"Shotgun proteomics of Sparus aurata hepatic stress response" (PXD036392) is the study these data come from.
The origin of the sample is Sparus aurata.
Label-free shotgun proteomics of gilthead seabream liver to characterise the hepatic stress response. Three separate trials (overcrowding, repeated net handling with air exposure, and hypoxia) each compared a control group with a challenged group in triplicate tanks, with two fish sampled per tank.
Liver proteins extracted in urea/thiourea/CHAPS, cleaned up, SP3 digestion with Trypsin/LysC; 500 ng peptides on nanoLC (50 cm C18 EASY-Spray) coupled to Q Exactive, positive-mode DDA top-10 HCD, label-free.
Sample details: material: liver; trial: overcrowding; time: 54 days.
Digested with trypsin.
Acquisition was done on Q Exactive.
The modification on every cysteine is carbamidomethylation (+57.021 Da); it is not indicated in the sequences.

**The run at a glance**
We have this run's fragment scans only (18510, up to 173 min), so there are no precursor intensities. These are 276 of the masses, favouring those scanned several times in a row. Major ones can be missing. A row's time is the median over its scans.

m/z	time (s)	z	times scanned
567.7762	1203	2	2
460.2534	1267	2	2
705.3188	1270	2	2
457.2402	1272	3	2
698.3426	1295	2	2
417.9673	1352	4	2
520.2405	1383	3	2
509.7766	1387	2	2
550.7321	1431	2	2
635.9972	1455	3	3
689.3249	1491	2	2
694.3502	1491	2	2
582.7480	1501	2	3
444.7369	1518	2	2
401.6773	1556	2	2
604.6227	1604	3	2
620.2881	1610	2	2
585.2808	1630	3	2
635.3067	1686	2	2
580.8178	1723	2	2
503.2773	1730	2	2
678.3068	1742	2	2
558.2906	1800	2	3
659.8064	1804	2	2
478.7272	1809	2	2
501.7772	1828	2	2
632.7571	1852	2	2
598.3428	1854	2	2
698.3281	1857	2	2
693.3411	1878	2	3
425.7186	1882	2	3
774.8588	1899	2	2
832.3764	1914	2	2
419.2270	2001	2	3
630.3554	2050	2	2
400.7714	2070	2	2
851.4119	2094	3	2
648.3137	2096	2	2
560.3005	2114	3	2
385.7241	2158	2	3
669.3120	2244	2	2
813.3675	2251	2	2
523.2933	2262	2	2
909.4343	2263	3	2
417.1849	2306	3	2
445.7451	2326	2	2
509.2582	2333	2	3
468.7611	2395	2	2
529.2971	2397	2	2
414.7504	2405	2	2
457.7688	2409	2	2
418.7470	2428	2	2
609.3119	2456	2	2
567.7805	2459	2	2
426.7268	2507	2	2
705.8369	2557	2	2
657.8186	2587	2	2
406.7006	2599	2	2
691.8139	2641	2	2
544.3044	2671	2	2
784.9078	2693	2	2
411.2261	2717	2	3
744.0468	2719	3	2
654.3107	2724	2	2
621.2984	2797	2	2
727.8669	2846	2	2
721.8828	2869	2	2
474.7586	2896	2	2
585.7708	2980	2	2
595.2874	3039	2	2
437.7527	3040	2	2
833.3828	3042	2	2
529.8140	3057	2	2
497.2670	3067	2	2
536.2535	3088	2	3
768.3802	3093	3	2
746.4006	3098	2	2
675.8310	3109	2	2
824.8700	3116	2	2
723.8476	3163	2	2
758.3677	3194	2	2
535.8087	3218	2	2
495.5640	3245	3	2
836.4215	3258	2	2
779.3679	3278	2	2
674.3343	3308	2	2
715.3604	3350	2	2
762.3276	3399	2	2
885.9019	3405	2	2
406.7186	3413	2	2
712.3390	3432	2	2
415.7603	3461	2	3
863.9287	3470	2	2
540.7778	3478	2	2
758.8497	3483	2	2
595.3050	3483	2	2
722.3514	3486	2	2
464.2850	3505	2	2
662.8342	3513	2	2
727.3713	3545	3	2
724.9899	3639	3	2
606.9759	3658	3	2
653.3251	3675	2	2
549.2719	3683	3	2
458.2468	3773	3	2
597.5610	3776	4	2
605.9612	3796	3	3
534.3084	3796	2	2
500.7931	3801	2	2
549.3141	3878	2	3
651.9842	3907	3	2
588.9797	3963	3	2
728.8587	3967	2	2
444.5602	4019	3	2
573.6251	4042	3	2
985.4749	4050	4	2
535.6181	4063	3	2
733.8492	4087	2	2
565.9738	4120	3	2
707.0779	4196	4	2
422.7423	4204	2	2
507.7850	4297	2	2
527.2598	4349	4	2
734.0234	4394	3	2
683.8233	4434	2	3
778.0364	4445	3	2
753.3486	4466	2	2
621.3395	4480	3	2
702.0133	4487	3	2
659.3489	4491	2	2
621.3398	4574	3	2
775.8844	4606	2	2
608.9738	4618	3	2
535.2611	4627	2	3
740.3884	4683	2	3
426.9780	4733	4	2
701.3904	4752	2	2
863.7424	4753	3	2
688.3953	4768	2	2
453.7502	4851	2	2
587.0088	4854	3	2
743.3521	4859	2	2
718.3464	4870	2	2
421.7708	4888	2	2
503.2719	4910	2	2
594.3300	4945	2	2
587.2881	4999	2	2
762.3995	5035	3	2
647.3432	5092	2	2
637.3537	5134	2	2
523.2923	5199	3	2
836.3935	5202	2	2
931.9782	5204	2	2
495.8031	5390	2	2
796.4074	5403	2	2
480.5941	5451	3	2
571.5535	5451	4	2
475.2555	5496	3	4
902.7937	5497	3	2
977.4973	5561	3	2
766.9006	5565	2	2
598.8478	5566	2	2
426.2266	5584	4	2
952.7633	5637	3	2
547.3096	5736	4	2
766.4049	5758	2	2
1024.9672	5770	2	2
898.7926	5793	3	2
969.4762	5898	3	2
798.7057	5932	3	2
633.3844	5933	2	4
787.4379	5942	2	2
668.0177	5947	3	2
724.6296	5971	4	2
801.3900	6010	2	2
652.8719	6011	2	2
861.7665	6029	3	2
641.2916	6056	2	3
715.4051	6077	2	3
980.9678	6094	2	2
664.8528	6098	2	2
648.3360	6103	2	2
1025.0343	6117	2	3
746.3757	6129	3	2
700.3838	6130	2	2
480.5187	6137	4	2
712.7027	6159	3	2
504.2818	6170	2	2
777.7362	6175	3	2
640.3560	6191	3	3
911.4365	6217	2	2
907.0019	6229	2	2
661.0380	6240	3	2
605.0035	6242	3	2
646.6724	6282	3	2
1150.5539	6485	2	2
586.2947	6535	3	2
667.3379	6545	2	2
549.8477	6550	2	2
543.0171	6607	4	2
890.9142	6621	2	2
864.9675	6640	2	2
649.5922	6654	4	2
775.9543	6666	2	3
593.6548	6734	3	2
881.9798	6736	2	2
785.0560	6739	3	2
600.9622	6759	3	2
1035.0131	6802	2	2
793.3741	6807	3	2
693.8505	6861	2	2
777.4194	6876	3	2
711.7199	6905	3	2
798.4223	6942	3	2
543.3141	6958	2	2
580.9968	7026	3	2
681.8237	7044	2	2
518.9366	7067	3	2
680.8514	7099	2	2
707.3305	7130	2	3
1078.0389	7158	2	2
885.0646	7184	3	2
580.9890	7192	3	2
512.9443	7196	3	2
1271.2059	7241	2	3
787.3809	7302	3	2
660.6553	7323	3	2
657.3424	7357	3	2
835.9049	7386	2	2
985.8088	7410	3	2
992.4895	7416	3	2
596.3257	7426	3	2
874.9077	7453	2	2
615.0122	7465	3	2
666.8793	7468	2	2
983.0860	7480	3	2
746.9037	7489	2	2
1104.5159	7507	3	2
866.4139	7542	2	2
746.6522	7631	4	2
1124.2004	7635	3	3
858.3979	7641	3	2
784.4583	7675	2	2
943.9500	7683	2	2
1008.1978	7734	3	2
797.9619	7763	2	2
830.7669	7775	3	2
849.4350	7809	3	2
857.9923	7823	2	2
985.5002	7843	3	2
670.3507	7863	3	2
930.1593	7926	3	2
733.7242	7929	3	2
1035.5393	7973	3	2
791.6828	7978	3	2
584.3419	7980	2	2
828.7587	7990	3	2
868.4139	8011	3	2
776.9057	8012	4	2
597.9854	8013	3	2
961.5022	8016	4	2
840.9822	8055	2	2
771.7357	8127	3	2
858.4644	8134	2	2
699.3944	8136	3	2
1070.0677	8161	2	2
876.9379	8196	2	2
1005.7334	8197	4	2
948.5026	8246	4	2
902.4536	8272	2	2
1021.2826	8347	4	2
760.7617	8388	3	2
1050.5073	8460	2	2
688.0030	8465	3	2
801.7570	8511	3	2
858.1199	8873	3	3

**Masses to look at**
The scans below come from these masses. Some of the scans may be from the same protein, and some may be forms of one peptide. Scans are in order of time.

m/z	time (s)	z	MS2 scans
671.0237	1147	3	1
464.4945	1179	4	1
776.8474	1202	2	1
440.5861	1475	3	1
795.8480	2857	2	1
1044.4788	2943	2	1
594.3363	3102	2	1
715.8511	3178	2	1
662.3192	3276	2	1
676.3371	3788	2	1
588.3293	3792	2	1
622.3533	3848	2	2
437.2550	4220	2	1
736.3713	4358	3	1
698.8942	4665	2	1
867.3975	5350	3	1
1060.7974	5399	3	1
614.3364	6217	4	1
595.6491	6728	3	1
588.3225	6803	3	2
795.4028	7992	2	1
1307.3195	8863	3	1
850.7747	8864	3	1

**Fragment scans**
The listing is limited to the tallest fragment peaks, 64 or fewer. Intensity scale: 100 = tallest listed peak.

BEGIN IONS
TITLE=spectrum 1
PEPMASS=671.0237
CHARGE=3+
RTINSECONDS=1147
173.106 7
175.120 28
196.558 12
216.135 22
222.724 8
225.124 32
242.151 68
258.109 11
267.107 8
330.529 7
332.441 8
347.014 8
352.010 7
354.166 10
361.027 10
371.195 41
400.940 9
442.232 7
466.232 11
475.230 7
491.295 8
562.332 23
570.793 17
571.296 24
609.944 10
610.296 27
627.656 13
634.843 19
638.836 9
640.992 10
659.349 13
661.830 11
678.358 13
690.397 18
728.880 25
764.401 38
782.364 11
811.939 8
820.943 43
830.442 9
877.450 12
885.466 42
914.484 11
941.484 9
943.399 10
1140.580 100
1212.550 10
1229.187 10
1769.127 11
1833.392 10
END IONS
Interpretation: LQELATSKPESHQATSKR
Conf.: firm
Marked peaks: 175.120 = y1 | 216.135 = int(SK) | 225.124 = b2-NH3 | 242.151 = b2 | 258.109 = int(QE) | 354.166 = b3-NH3 | 371.195 = b3 | 442.232 = int(QELA) | 491.295 = y4 | 562.332 = y5 | 570.793 = y10^2 | 571.296 = y10^2+i | 634.843 = y11^2 | 678.358 = y12^2 | 690.397 = y6 | 728.880 = y13^2 | 764.401 = y14^2 | 811.939 = y15-H2O^2 | 820.943 = y15^2 | 885.466 = y16^2 | 914.484 = y8 | 1140.580 = y10

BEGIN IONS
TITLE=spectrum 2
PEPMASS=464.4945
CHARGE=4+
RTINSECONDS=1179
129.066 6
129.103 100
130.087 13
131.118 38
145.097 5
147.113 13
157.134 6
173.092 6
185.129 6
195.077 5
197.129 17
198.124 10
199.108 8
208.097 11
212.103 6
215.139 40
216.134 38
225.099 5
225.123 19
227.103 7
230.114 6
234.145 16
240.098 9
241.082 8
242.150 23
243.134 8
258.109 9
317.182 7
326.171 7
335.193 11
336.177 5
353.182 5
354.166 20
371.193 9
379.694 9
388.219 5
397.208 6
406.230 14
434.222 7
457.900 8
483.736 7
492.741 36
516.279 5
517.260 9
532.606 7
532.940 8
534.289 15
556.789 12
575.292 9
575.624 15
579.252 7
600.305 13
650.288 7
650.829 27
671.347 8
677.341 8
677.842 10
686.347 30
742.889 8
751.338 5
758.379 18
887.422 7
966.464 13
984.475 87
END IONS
Relative to scan 1, the neutral mass is about 156.10 Da lighter. Recurring here: that scan's b2 and b3. Moved by the same mass: scan 1's y4 to 335.193 (y3 here), y5 to 406.230 (y4 here), y6 to 534.289 (y5 here), y8 to 758.379 (y7 here), y10 to 984.475 (y9 here).
Interpretation: LQELATSKPESHQATSK
Conf.: firm
Marked peaks: 129.103 = y1-H2O | 130.087 = y1-NH3 | 145.097 = int(AT-CO) | 147.113 = y1 | 157.134 = int(LA-CO) | 173.092 = int(AT) | 185.129 = int(LA) | 199.108 = int(PE-CO) | 215.139 = int(EL-CO) | 216.134 = y2-H2O | 225.099 = int(SH) | 225.123 = b2-NH3 | 227.103 = int(PE) | 230.114 = int(QE-CO) | 234.145 = y2 | 240.098 = int(QE-H2O) | 242.150 = b2 | 243.134 = int(EL) | 258.109 = int(QE) | 317.182 = y3-H2O | 335.193 = y3 | 336.177 = y6^2 | 353.182 = b3-H2O | 354.166 = b3-NH3 | 371.193 = b3 | 379.694 = y7^2 | 388.219 = y4-H2O | 406.230 = y4 | 434.222 = y12^3 | 457.900 = y13^3 | 483.736 = y9-H2O^2 | 492.741 = y9^2 | 516.279 = y5-H2O | 517.260 = y5-NH3 | 534.289 = y5 | 556.789 = y10^2 | 579.252 = int(PESHQ) | 600.305 = y11^2 | 650.288 = int(PESHQA) | 650.829 = y12^2 | 671.347 = y6 | 677.341 = y13-H2O^2 | 677.842 = y13-H2O^2+i | 686.347 = y13^2 | 742.889 = y14^2 | 758.379 = y7 | 887.422 = y8 | 966.464 = y9-H2O | 984.475 = y9

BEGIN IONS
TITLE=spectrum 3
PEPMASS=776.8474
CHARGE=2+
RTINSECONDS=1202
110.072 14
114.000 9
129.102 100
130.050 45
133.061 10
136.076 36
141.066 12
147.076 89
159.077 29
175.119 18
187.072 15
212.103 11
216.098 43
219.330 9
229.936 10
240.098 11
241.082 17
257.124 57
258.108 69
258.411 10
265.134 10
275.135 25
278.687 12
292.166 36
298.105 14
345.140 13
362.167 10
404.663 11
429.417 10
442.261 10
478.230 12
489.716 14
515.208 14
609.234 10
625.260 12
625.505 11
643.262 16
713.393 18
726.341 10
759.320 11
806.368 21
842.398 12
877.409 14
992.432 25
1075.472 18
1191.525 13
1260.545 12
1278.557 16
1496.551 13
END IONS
Interpretation: GEYKPSGSADQASQQ
Conf.: firm
Marked peaks: 130.050 = y1-NH3 | 136.076 = imm Y | 147.076 = y1 | 159.077 = a2 | 187.072 = b2 | 216.098 = int(SQ) | 257.124 = y2-H2O | 258.108 = y2-NH3 | 275.135 = y2 | 292.166 = int(YK) | 345.140 = y3-NH3 | 362.167 = y3 | 478.230 = b4 | 515.208 = int(PSGSAD) | 806.368 = b8 | 877.409 = b9 | 992.432 = b10 | 1075.472 = y11 | 1191.525 = b12 | 1260.545 = b13-H2O | 1278.557 = b13

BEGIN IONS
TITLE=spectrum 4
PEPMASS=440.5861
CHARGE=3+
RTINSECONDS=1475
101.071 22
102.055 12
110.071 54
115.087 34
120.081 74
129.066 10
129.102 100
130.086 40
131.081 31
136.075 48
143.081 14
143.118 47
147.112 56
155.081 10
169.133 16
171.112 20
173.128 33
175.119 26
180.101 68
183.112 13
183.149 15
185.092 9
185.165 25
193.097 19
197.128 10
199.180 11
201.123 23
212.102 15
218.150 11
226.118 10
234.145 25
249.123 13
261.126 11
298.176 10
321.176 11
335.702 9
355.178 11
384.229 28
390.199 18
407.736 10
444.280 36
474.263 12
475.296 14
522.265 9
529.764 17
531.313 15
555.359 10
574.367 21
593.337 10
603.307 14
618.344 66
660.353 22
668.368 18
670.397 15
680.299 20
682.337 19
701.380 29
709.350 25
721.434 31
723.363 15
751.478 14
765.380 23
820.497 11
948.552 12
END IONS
Interpretation: AATQQVFVTRAK
Conf.: firm
Marked peaks: 101.071 = imm Q | 115.087 = a2 | 120.081 = imm F | 129.102 = y1-H2O | 130.086 = y1-NH3 | 143.081 = b2 | 147.112 = y1 | 201.123 = y2-NH3 | 218.150 = y2 | 226.118 = b3-H2O | 475.296 = y4 | 574.367 = y5 | 721.434 = y6 | 820.497 = y7 | 948.552 = y8

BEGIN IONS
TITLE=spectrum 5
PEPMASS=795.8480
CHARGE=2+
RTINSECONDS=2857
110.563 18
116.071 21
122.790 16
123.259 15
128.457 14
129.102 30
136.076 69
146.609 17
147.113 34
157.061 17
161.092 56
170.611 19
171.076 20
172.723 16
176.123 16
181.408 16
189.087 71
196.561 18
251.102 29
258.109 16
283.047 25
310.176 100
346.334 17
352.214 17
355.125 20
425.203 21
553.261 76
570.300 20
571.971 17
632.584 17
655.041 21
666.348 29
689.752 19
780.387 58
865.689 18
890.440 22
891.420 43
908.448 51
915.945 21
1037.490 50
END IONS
Interpretation: TSSDYEQNLGADYK
Conf.: firm
Marked peaks: 129.102 = y1-H2O | 136.076 = imm Y | 147.113 = y1 | 161.092 = a2 | 171.076 = b2-H2O | 189.087 = b2 | 258.109 = b3-H2O | 310.176 = y2 | 425.203 = y3 | 553.261 = y5 | 666.348 = y6 | 780.387 = y7 | 890.440 = y8-H2O | 891.420 = y8-NH3 | 908.448 = y8 | 1037.490 = y9

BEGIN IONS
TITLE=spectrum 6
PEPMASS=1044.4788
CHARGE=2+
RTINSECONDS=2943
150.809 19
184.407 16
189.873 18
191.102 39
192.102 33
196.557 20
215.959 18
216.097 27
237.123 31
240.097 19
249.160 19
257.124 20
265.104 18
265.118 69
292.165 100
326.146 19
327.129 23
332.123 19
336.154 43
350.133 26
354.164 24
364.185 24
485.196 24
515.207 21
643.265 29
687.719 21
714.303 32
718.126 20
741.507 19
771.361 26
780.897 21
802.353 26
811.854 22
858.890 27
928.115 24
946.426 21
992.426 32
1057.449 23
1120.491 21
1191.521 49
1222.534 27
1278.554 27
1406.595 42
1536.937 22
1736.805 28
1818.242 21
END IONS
Compared with scan 3, this peptide measures about 535.26 Da heavier. Recurring here: that scan's b10, b12 and b13.
Interpretation: GEYKPSGSADQASQQSLYTA
Conf.: good
Marked peaks: 191.102 = y2 | 216.097 = int(GSA) | 332.123 = b3-H2O | 336.154 = y3-H2O | 350.133 = b3 | 354.164 = y3 | 364.185 = int(SLY) | 515.207 = int(PSGSAD) | 802.353 = b16-H2O^2 | 858.890 = b17-H2O^2 | 992.426 = b10 | 1120.491 = b11 | 1191.521 = b12 | 1278.554 = b13

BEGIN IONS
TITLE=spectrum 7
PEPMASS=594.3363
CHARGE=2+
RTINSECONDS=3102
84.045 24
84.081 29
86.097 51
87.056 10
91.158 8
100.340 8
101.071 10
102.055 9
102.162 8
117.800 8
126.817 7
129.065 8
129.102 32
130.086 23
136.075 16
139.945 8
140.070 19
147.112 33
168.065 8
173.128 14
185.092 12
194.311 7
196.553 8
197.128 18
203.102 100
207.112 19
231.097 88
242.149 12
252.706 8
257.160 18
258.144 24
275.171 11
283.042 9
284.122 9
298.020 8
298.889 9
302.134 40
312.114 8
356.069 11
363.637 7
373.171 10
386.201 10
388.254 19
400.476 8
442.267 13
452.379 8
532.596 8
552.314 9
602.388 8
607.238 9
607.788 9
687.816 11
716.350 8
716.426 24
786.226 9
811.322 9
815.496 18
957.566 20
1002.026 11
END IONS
Interpretation: TEAAVNTILQK
Conf.: firm
Marked peaks: 84.045 = imm E-H2O | 84.081 = imm K-NH3 | 86.097 = imm L/I | 87.056 = imm N | 101.071 = imm Q | 102.055 = imm E | 129.102 = y1-H2O | 130.086 = y1-NH3 | 147.112 = y1 | 203.102 = a2 | 231.097 = b2 | 242.149 = int(LQ) | 257.160 = y2-H2O | 258.144 = y2-NH3 | 275.171 = y2 | 284.122 = b3-H2O | 302.134 = b3 | 373.171 = b4 | 386.201 = int(AVNT) | 388.254 = y3 | 442.267 = int(NTIL) | 602.388 = y5 | 716.426 = y6 | 815.496 = y7 | 957.566 = y9

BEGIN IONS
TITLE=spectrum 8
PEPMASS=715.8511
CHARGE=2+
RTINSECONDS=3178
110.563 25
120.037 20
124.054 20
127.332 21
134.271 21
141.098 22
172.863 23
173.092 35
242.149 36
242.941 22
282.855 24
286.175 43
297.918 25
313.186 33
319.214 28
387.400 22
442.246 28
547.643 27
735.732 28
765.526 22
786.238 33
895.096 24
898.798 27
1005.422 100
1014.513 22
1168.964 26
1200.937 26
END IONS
Interpretation: VAAALPGMDNTQDK
Conf.: tentative
Marked peaks: 242.149 = b3 | 313.186 = b4 | 1005.422 = y9

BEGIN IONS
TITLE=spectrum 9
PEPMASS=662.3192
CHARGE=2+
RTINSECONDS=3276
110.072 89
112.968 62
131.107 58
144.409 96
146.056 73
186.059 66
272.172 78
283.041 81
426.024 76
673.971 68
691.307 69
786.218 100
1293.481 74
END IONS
Interpretation: CHFFVVFDPR
Conf.: tentative
Marked peaks: 110.072 = imm H | 272.172 = y2 | 691.307 = b5

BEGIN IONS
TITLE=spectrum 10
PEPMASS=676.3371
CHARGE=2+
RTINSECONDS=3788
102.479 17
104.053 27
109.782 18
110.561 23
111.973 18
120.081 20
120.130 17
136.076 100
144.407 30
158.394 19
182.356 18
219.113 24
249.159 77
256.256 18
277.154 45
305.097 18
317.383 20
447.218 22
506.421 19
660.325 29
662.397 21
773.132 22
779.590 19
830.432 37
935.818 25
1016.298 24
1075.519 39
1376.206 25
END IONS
Interpretation: IYMNGINVDANK
Conf.: good
Marked peaks: 104.053 = imm M | 136.076 = imm Y | 249.159 = a2 | 277.154 = b2 | 447.218 = y4 | 660.325 = y6 | 830.432 = y8 | 1075.519 = y10

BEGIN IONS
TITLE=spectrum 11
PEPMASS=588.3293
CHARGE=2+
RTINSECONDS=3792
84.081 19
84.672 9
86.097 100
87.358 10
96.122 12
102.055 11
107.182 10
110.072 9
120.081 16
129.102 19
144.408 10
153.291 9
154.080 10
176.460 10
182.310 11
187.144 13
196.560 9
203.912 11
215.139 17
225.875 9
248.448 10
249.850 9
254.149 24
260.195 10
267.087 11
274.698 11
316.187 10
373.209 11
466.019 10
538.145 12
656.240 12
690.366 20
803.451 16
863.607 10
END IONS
Interpretation: GTITITAEEIK
Conf.: good
Marked peaks: 84.081 = imm K-NH3 | 86.097 = imm L/I | 102.055 = imm E | 129.102 = y1-H2O | 254.149 = b3-H2O | 260.195 = y2 | 316.187 = int(TIT) | 373.209 = b4 | 690.366 = y6 | 803.451 = y7

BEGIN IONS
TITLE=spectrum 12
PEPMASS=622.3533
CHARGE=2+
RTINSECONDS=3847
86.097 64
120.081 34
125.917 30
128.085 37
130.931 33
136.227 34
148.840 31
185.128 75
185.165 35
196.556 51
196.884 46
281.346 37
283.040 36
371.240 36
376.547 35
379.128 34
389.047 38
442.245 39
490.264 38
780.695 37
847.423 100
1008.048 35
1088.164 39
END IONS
Interpretation: LAVLTSQLNER
Conf.: tentative
Marked peaks: 86.097 = imm L/I | 185.128 = b2 | 847.423 = y7

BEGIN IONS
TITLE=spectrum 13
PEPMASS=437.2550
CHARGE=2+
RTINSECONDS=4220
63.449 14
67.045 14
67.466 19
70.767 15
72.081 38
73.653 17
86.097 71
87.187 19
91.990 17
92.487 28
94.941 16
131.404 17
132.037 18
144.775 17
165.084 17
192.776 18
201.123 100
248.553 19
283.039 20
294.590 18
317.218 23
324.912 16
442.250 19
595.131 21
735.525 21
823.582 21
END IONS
Interpretation: VTLDQVAK
Conf.: good
Marked peaks: 72.081 = imm V | 86.097 = imm L/I | 201.123 = b2 | 317.218 = y3

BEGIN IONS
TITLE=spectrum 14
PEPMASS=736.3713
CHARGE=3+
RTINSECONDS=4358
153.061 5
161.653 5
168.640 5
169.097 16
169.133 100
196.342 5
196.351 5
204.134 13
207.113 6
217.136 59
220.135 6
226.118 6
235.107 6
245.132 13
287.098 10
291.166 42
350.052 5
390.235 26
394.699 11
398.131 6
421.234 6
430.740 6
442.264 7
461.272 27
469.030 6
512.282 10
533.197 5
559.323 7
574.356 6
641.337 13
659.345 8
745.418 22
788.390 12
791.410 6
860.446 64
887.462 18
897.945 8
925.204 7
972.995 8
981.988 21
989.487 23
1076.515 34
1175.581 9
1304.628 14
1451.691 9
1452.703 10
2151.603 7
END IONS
Interpretation: LMPATNKFEVSEN[Deamidated]GNLAVSGK
Conf.: firm
Marked peaks: 169.097 = int(PA) | 204.134 = y2 | 217.136 = a2 | 245.132 = b2 | 287.098 = int(N[Deamidated]GN) | 291.166 = y3 | 390.235 = y4 | 461.272 = y5 | 512.282 = int(PATNK) | 574.356 = y6 | 659.345 = int(PATNKF) | 745.418 = y8 | 860.446 = y9 | 897.945 = y17^2 | 972.995 = y19-H2O^2 | 981.988 = y19^2 | 989.487 = y10 | 1076.515 = y11 | 1175.581 = y12 | 1304.628 = y13 | 1451.691 = y14 | 1452.703 = y14+i

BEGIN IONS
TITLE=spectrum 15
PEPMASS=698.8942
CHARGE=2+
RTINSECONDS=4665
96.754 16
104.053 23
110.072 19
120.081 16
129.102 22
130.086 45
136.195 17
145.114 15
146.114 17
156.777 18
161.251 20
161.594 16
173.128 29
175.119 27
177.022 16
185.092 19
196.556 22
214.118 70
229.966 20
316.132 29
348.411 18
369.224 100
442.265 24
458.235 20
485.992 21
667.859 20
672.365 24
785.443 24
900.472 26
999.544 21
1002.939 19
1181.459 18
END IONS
Interpretation: VNIAVDLITSSHK
Conf.: firm
Marked peaks: 110.072 = imm H | 129.102 = y1-H2O | 130.086 = y1-NH3 | 214.118 = b2 | 458.235 = y4 | 672.365 = y6 | 785.443 = y7 | 900.472 = y8 | 999.544 = y9

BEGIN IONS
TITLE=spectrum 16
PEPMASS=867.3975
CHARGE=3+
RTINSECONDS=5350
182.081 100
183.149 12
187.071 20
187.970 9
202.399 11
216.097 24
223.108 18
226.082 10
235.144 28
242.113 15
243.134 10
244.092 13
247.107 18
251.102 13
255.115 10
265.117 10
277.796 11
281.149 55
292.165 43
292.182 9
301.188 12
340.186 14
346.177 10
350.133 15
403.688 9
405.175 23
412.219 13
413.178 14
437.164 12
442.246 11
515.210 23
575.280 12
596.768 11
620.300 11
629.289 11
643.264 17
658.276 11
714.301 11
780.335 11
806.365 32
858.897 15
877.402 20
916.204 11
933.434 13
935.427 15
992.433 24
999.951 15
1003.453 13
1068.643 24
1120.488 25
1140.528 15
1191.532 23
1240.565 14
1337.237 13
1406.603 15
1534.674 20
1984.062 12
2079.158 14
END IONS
Relative to scan 6, this peptide measures about 512.23 Da heavier. Shared peaks include scan 6's b3, b10, b11 and b12.
Interpretation: GEYKPSGSADQASQQSLYTASYVY
Conf.: firm
Marked peaks: 182.081 = y1 | 187.071 = b2 | 216.097 = int(GSA) | 242.113 = int(PSG) | 281.149 = y2 | 350.133 = b3 | 403.688 = b8^2 | 515.210 = int(PSGSAD) | 575.280 = b5 | 806.365 = b8 | 858.897 = b17-H2O^2 | 877.402 = b9 | 992.433 = b10 | 999.951 = b19^2 | 1120.488 = b11 | 1191.532 = b12 | 1406.603 = b14 | 1534.674 = b15

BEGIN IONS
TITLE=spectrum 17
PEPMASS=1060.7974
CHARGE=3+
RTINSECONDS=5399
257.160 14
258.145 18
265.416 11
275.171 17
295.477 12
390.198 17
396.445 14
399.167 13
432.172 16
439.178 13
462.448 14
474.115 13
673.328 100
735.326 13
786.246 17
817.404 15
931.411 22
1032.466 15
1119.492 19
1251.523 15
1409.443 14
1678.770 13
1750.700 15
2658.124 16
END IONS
Interpretation: ISNTEVSESAAPVENGDTEMSTEEPWDQK
Conf.: tentative
Marked peaks: 257.160 = y2-H2O | 258.145 = y2-NH3 | 275.171 = y2 | 390.198 = y3 | 399.167 = int(PWD) | 432.172 = int(SNTE) | 673.328 = y5 | 931.411 = y7 | 1032.466 = y8 | 1119.492 = y9

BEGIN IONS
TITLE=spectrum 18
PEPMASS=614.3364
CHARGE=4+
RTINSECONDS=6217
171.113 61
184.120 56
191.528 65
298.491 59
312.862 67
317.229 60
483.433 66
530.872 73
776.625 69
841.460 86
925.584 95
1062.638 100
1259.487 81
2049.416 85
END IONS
Interpretation: GIVGVNSFGFGGSNVHVILRPAEK
Conf.: tentative
Marked peaks: 171.113 = b2 | 925.584 = y8 | 1062.638 = y9

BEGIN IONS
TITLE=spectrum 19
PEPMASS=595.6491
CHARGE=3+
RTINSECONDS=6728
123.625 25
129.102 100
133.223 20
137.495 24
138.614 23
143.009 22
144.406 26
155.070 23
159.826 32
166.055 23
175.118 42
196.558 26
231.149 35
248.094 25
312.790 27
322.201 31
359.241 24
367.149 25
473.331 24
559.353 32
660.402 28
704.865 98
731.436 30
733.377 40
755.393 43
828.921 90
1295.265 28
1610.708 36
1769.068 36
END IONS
Interpretation: KFTPQEVAMATVTALR with a sodium ion in place of a proton (+21.982 Da); the site is not settled
Conf.: good
Marked peaks: 175.118 = y1 | 359.241 = y3 | 559.353 = y5 | 660.402 = y6 | 704.865 = y13^2 | 731.436 = y7 | 755.393 = y14^2 | 828.921 = y15^2

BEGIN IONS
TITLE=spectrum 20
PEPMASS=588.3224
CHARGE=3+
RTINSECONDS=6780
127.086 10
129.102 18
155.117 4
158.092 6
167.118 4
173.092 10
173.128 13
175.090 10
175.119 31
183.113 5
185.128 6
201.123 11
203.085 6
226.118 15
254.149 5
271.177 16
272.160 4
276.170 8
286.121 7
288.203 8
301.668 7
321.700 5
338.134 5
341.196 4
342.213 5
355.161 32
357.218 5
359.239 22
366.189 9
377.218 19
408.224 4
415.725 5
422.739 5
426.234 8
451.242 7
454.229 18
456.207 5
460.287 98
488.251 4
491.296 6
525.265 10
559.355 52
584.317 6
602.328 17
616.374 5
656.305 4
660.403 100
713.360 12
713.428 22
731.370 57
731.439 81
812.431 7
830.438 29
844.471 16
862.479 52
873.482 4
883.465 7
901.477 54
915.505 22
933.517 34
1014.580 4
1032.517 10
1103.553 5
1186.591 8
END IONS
Compared with scan 19, this peptide measures about 21.98 Da lighter. Recurring here: that scan's y1, y3, y5, y6 and y7.
Interpretation: KFTPQEVAMATVTALR
Conf.: firm
Marked peaks: 158.092 = y1-NH3 | 173.092 = int(AT) | 173.128 = int(TV-CO) | 175.090 = int(AM-CO) | 175.119 = y1 | 183.113 = int(TV-H2O) | 185.128 = int(AL) | 201.123 = int(TV) | 203.085 = int(AM) | 226.118 = int(PQ) | 254.149 = int(ATV-H2O) | 271.177 = y2-NH3 | 272.160 = int(ATV) | 276.170 = b2 | 288.203 = y2 | 301.668 = b5^2 | 321.700 = y6-H2O^2 | 342.213 = y3-NH3 | 355.161 = int(PQE) | 357.218 = y7-H2O^2 | 359.239 = y3 | 366.189 = b6^2 | 377.218 = b3 | 415.725 = b7^2 | 422.739 = y8-H2O^2 | 451.242 = b8^2 | 454.229 = int(PQEV) | 456.207 = int(TPQE) | 460.287 = y4 | 525.265 = int(PQEVA) | 559.355 = y5 | 584.317 = b5-H2O | 602.328 = b5 | 656.305 = int(PQEVAM) | 660.403 = y6 | 713.360 = b6-H2O | 713.428 = y7-H2O | 731.370 = b6 | 731.439 = y7 | 812.431 = b7-H2O | 830.438 = b7 | 844.471 = y8-H2O | 862.479 = y8 | 873.482 = a8 | 883.465 = b8-H2O | 901.477 = b8 | 915.505 = y9-H2O | 933.517 = y9 | 1014.580 = y10-H2O | 1032.517 = b9 | 1103.553 = b10 | 1186.591 = b11-H2O

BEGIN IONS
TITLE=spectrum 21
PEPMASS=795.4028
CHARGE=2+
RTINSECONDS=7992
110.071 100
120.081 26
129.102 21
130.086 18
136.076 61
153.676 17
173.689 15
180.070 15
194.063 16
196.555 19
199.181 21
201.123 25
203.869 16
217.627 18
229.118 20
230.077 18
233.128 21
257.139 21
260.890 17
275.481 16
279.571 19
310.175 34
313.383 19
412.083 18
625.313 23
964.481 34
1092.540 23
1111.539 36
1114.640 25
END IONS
Interpretation: DLLHFAATTFYYK
Conf.: good
Marked peaks: 110.071 = imm H | 120.081 = imm F | 129.102 = y1-H2O | 130.086 = y1-NH3 | 136.076 = imm Y | 201.123 = a2 | 229.118 = b2 | 310.175 = y2 | 964.481 = y8 | 1111.539 = y9

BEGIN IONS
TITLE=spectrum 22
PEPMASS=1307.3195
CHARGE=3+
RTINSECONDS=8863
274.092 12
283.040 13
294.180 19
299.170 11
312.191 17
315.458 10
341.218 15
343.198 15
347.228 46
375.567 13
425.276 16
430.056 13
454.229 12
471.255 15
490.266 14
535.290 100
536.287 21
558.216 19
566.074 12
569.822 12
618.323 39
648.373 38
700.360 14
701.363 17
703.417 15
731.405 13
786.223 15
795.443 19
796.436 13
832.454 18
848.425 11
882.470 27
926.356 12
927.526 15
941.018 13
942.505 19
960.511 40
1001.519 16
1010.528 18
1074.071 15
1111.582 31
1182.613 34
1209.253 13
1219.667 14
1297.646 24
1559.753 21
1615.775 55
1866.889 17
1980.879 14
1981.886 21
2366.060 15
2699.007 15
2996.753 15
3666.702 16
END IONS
Interpretation: FIQTGAITGAPITILGQEQDSYGGGFDATQSFIGMISK
Conf.: good
Marked peaks: 294.180 = int(PIT-H2O) | 299.170 = int(LGQ) | 312.191 = int(PIT) | 343.198 = int(IQT) | 347.228 = y3 | 425.276 = int(PITI) | 490.266 = b4 | 535.290 = y5 | 618.323 = b6 | 648.373 = y6 | 703.417 = a7 | 731.405 = b7 | 795.443 = y7 | 832.454 = b8 | 882.470 = y8 | 942.505 = b10-H2O | 960.511 = b10 | 1010.528 = y9 | 1111.582 = y10 | 1182.613 = y11 | 1297.646 = y12 | 1615.775 = y16 | 1980.879 = y19 | 1981.886 = y19+i | 2366.060 = y22

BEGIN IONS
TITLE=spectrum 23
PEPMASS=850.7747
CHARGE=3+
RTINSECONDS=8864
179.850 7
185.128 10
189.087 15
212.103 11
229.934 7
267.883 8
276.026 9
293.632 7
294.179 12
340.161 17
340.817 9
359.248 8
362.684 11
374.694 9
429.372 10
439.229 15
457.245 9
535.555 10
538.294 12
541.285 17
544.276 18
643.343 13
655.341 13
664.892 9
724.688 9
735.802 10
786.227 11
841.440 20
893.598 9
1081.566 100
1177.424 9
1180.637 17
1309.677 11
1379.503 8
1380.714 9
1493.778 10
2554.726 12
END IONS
Interpretation: DTPSSALAQSVLAEVPNQVVSYFK
Conf.: good
Marked peaks: 185.128 = int(AL) | 189.087 = a2 | 212.103 = int(PN) | 294.179 = y2 | 340.161 = int(PNQ) | 439.229 = int(VPNQ) | 457.245 = y3 | 538.294 = int(PNQVV) | 541.285 = y9^2 | 544.276 = y4 | 643.343 = y5 | 655.341 = y11^2 | 1081.566 = y9 | 1180.637 = y10 | 1309.677 = y11 | 1380.714 = y12 | 1493.778 = y13

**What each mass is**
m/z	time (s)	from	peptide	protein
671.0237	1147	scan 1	LQELATSKPESHQATSKR	FASN
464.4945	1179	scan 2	LQELATSKPESHQATSK	FASN
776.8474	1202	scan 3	GEYKPSGSADQASQQ	aldob
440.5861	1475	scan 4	AATQQVFVTRAK	aldob
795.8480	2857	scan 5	TSSDYEQNLGADYK	FASN
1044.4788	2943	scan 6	GEYKPSGSADQASQQSLYTA	aldob
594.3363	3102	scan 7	TEAAVNTILQK	FASN
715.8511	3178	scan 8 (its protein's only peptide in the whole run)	VAAALPGMDNTQDK (uncertain)	rab6a, if the peptide is right (rests on one peptide)
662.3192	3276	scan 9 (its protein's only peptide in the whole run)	CHFFVVFDPR (uncertain)	si:busm1-57f23.1, if the peptide is right (rests on one peptide)
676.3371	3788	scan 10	IYMNGINVDANK	FASN
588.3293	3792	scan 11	GTITITAEEIK	CPNE1
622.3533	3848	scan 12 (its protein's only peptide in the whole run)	LAVLTSQLNER (uncertain)	mia3, if the peptide is right (rests on one peptide)
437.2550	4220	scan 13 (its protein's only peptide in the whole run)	VTLDQVAK	HSD17B3 (rests on one peptide)
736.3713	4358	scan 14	LMPATNKFEVSEN[Deamidated]GNLAVSGK	FASN
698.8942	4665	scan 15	VNIAVDLITSSHK	FASN
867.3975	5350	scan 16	GEYKPSGSADQASQQSLYTASYVY	aldob
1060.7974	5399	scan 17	ISNTEVSESAAPVENGDTEMSTEEPWDQK (uncertain)	gspt1l, if the peptide is right
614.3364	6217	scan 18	GIVGVNSFGFGGSNVHVILRPAEK (uncertain)	FASN, if the peptide is right
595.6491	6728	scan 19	KFTPQEVAMATVTALR with a sodium ion in place of a proton (+21.982 Da); the site is not settled	aldob
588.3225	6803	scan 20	KFTPQEVAMATVTALR	aldob
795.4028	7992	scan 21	DLLHFAATTFYYK	FASN
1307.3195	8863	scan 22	FIQTGAITGAPITILGQEQDSYGGGFDATQSFIGMISK	Pentraxin family member (A0A671WZA6)
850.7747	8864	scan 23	DTPSSALAQSVLAEVPNQVVSYFK	CPNE1

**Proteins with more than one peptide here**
- Scans 1, 2, 5, 7, 10, 14, 15 and 21: 8 peptides of Fatty acid synthase (FASN, A0A671VHI6). These scans cover residues 430-440, 781-792, 916-936, 2176-2193, 2379-2391, 2396-2408 and 2432-2445 of its 2493 residues. Scan 18 may belong here too.
- Scans 3, 4, 6, 16, 19 and 20: 5 peptides of Fructose-bisphosphate aldolase B (aldob, P53447). These scans cover residues 243-258, 322-333 and 341-364 of its 364 residues.
- Scans 11 and 23: 2 peptides of Copine-3 (CPNE1, A0A671YCU1). These scans cover residues 125-135 and 492-515 of its 530 residues.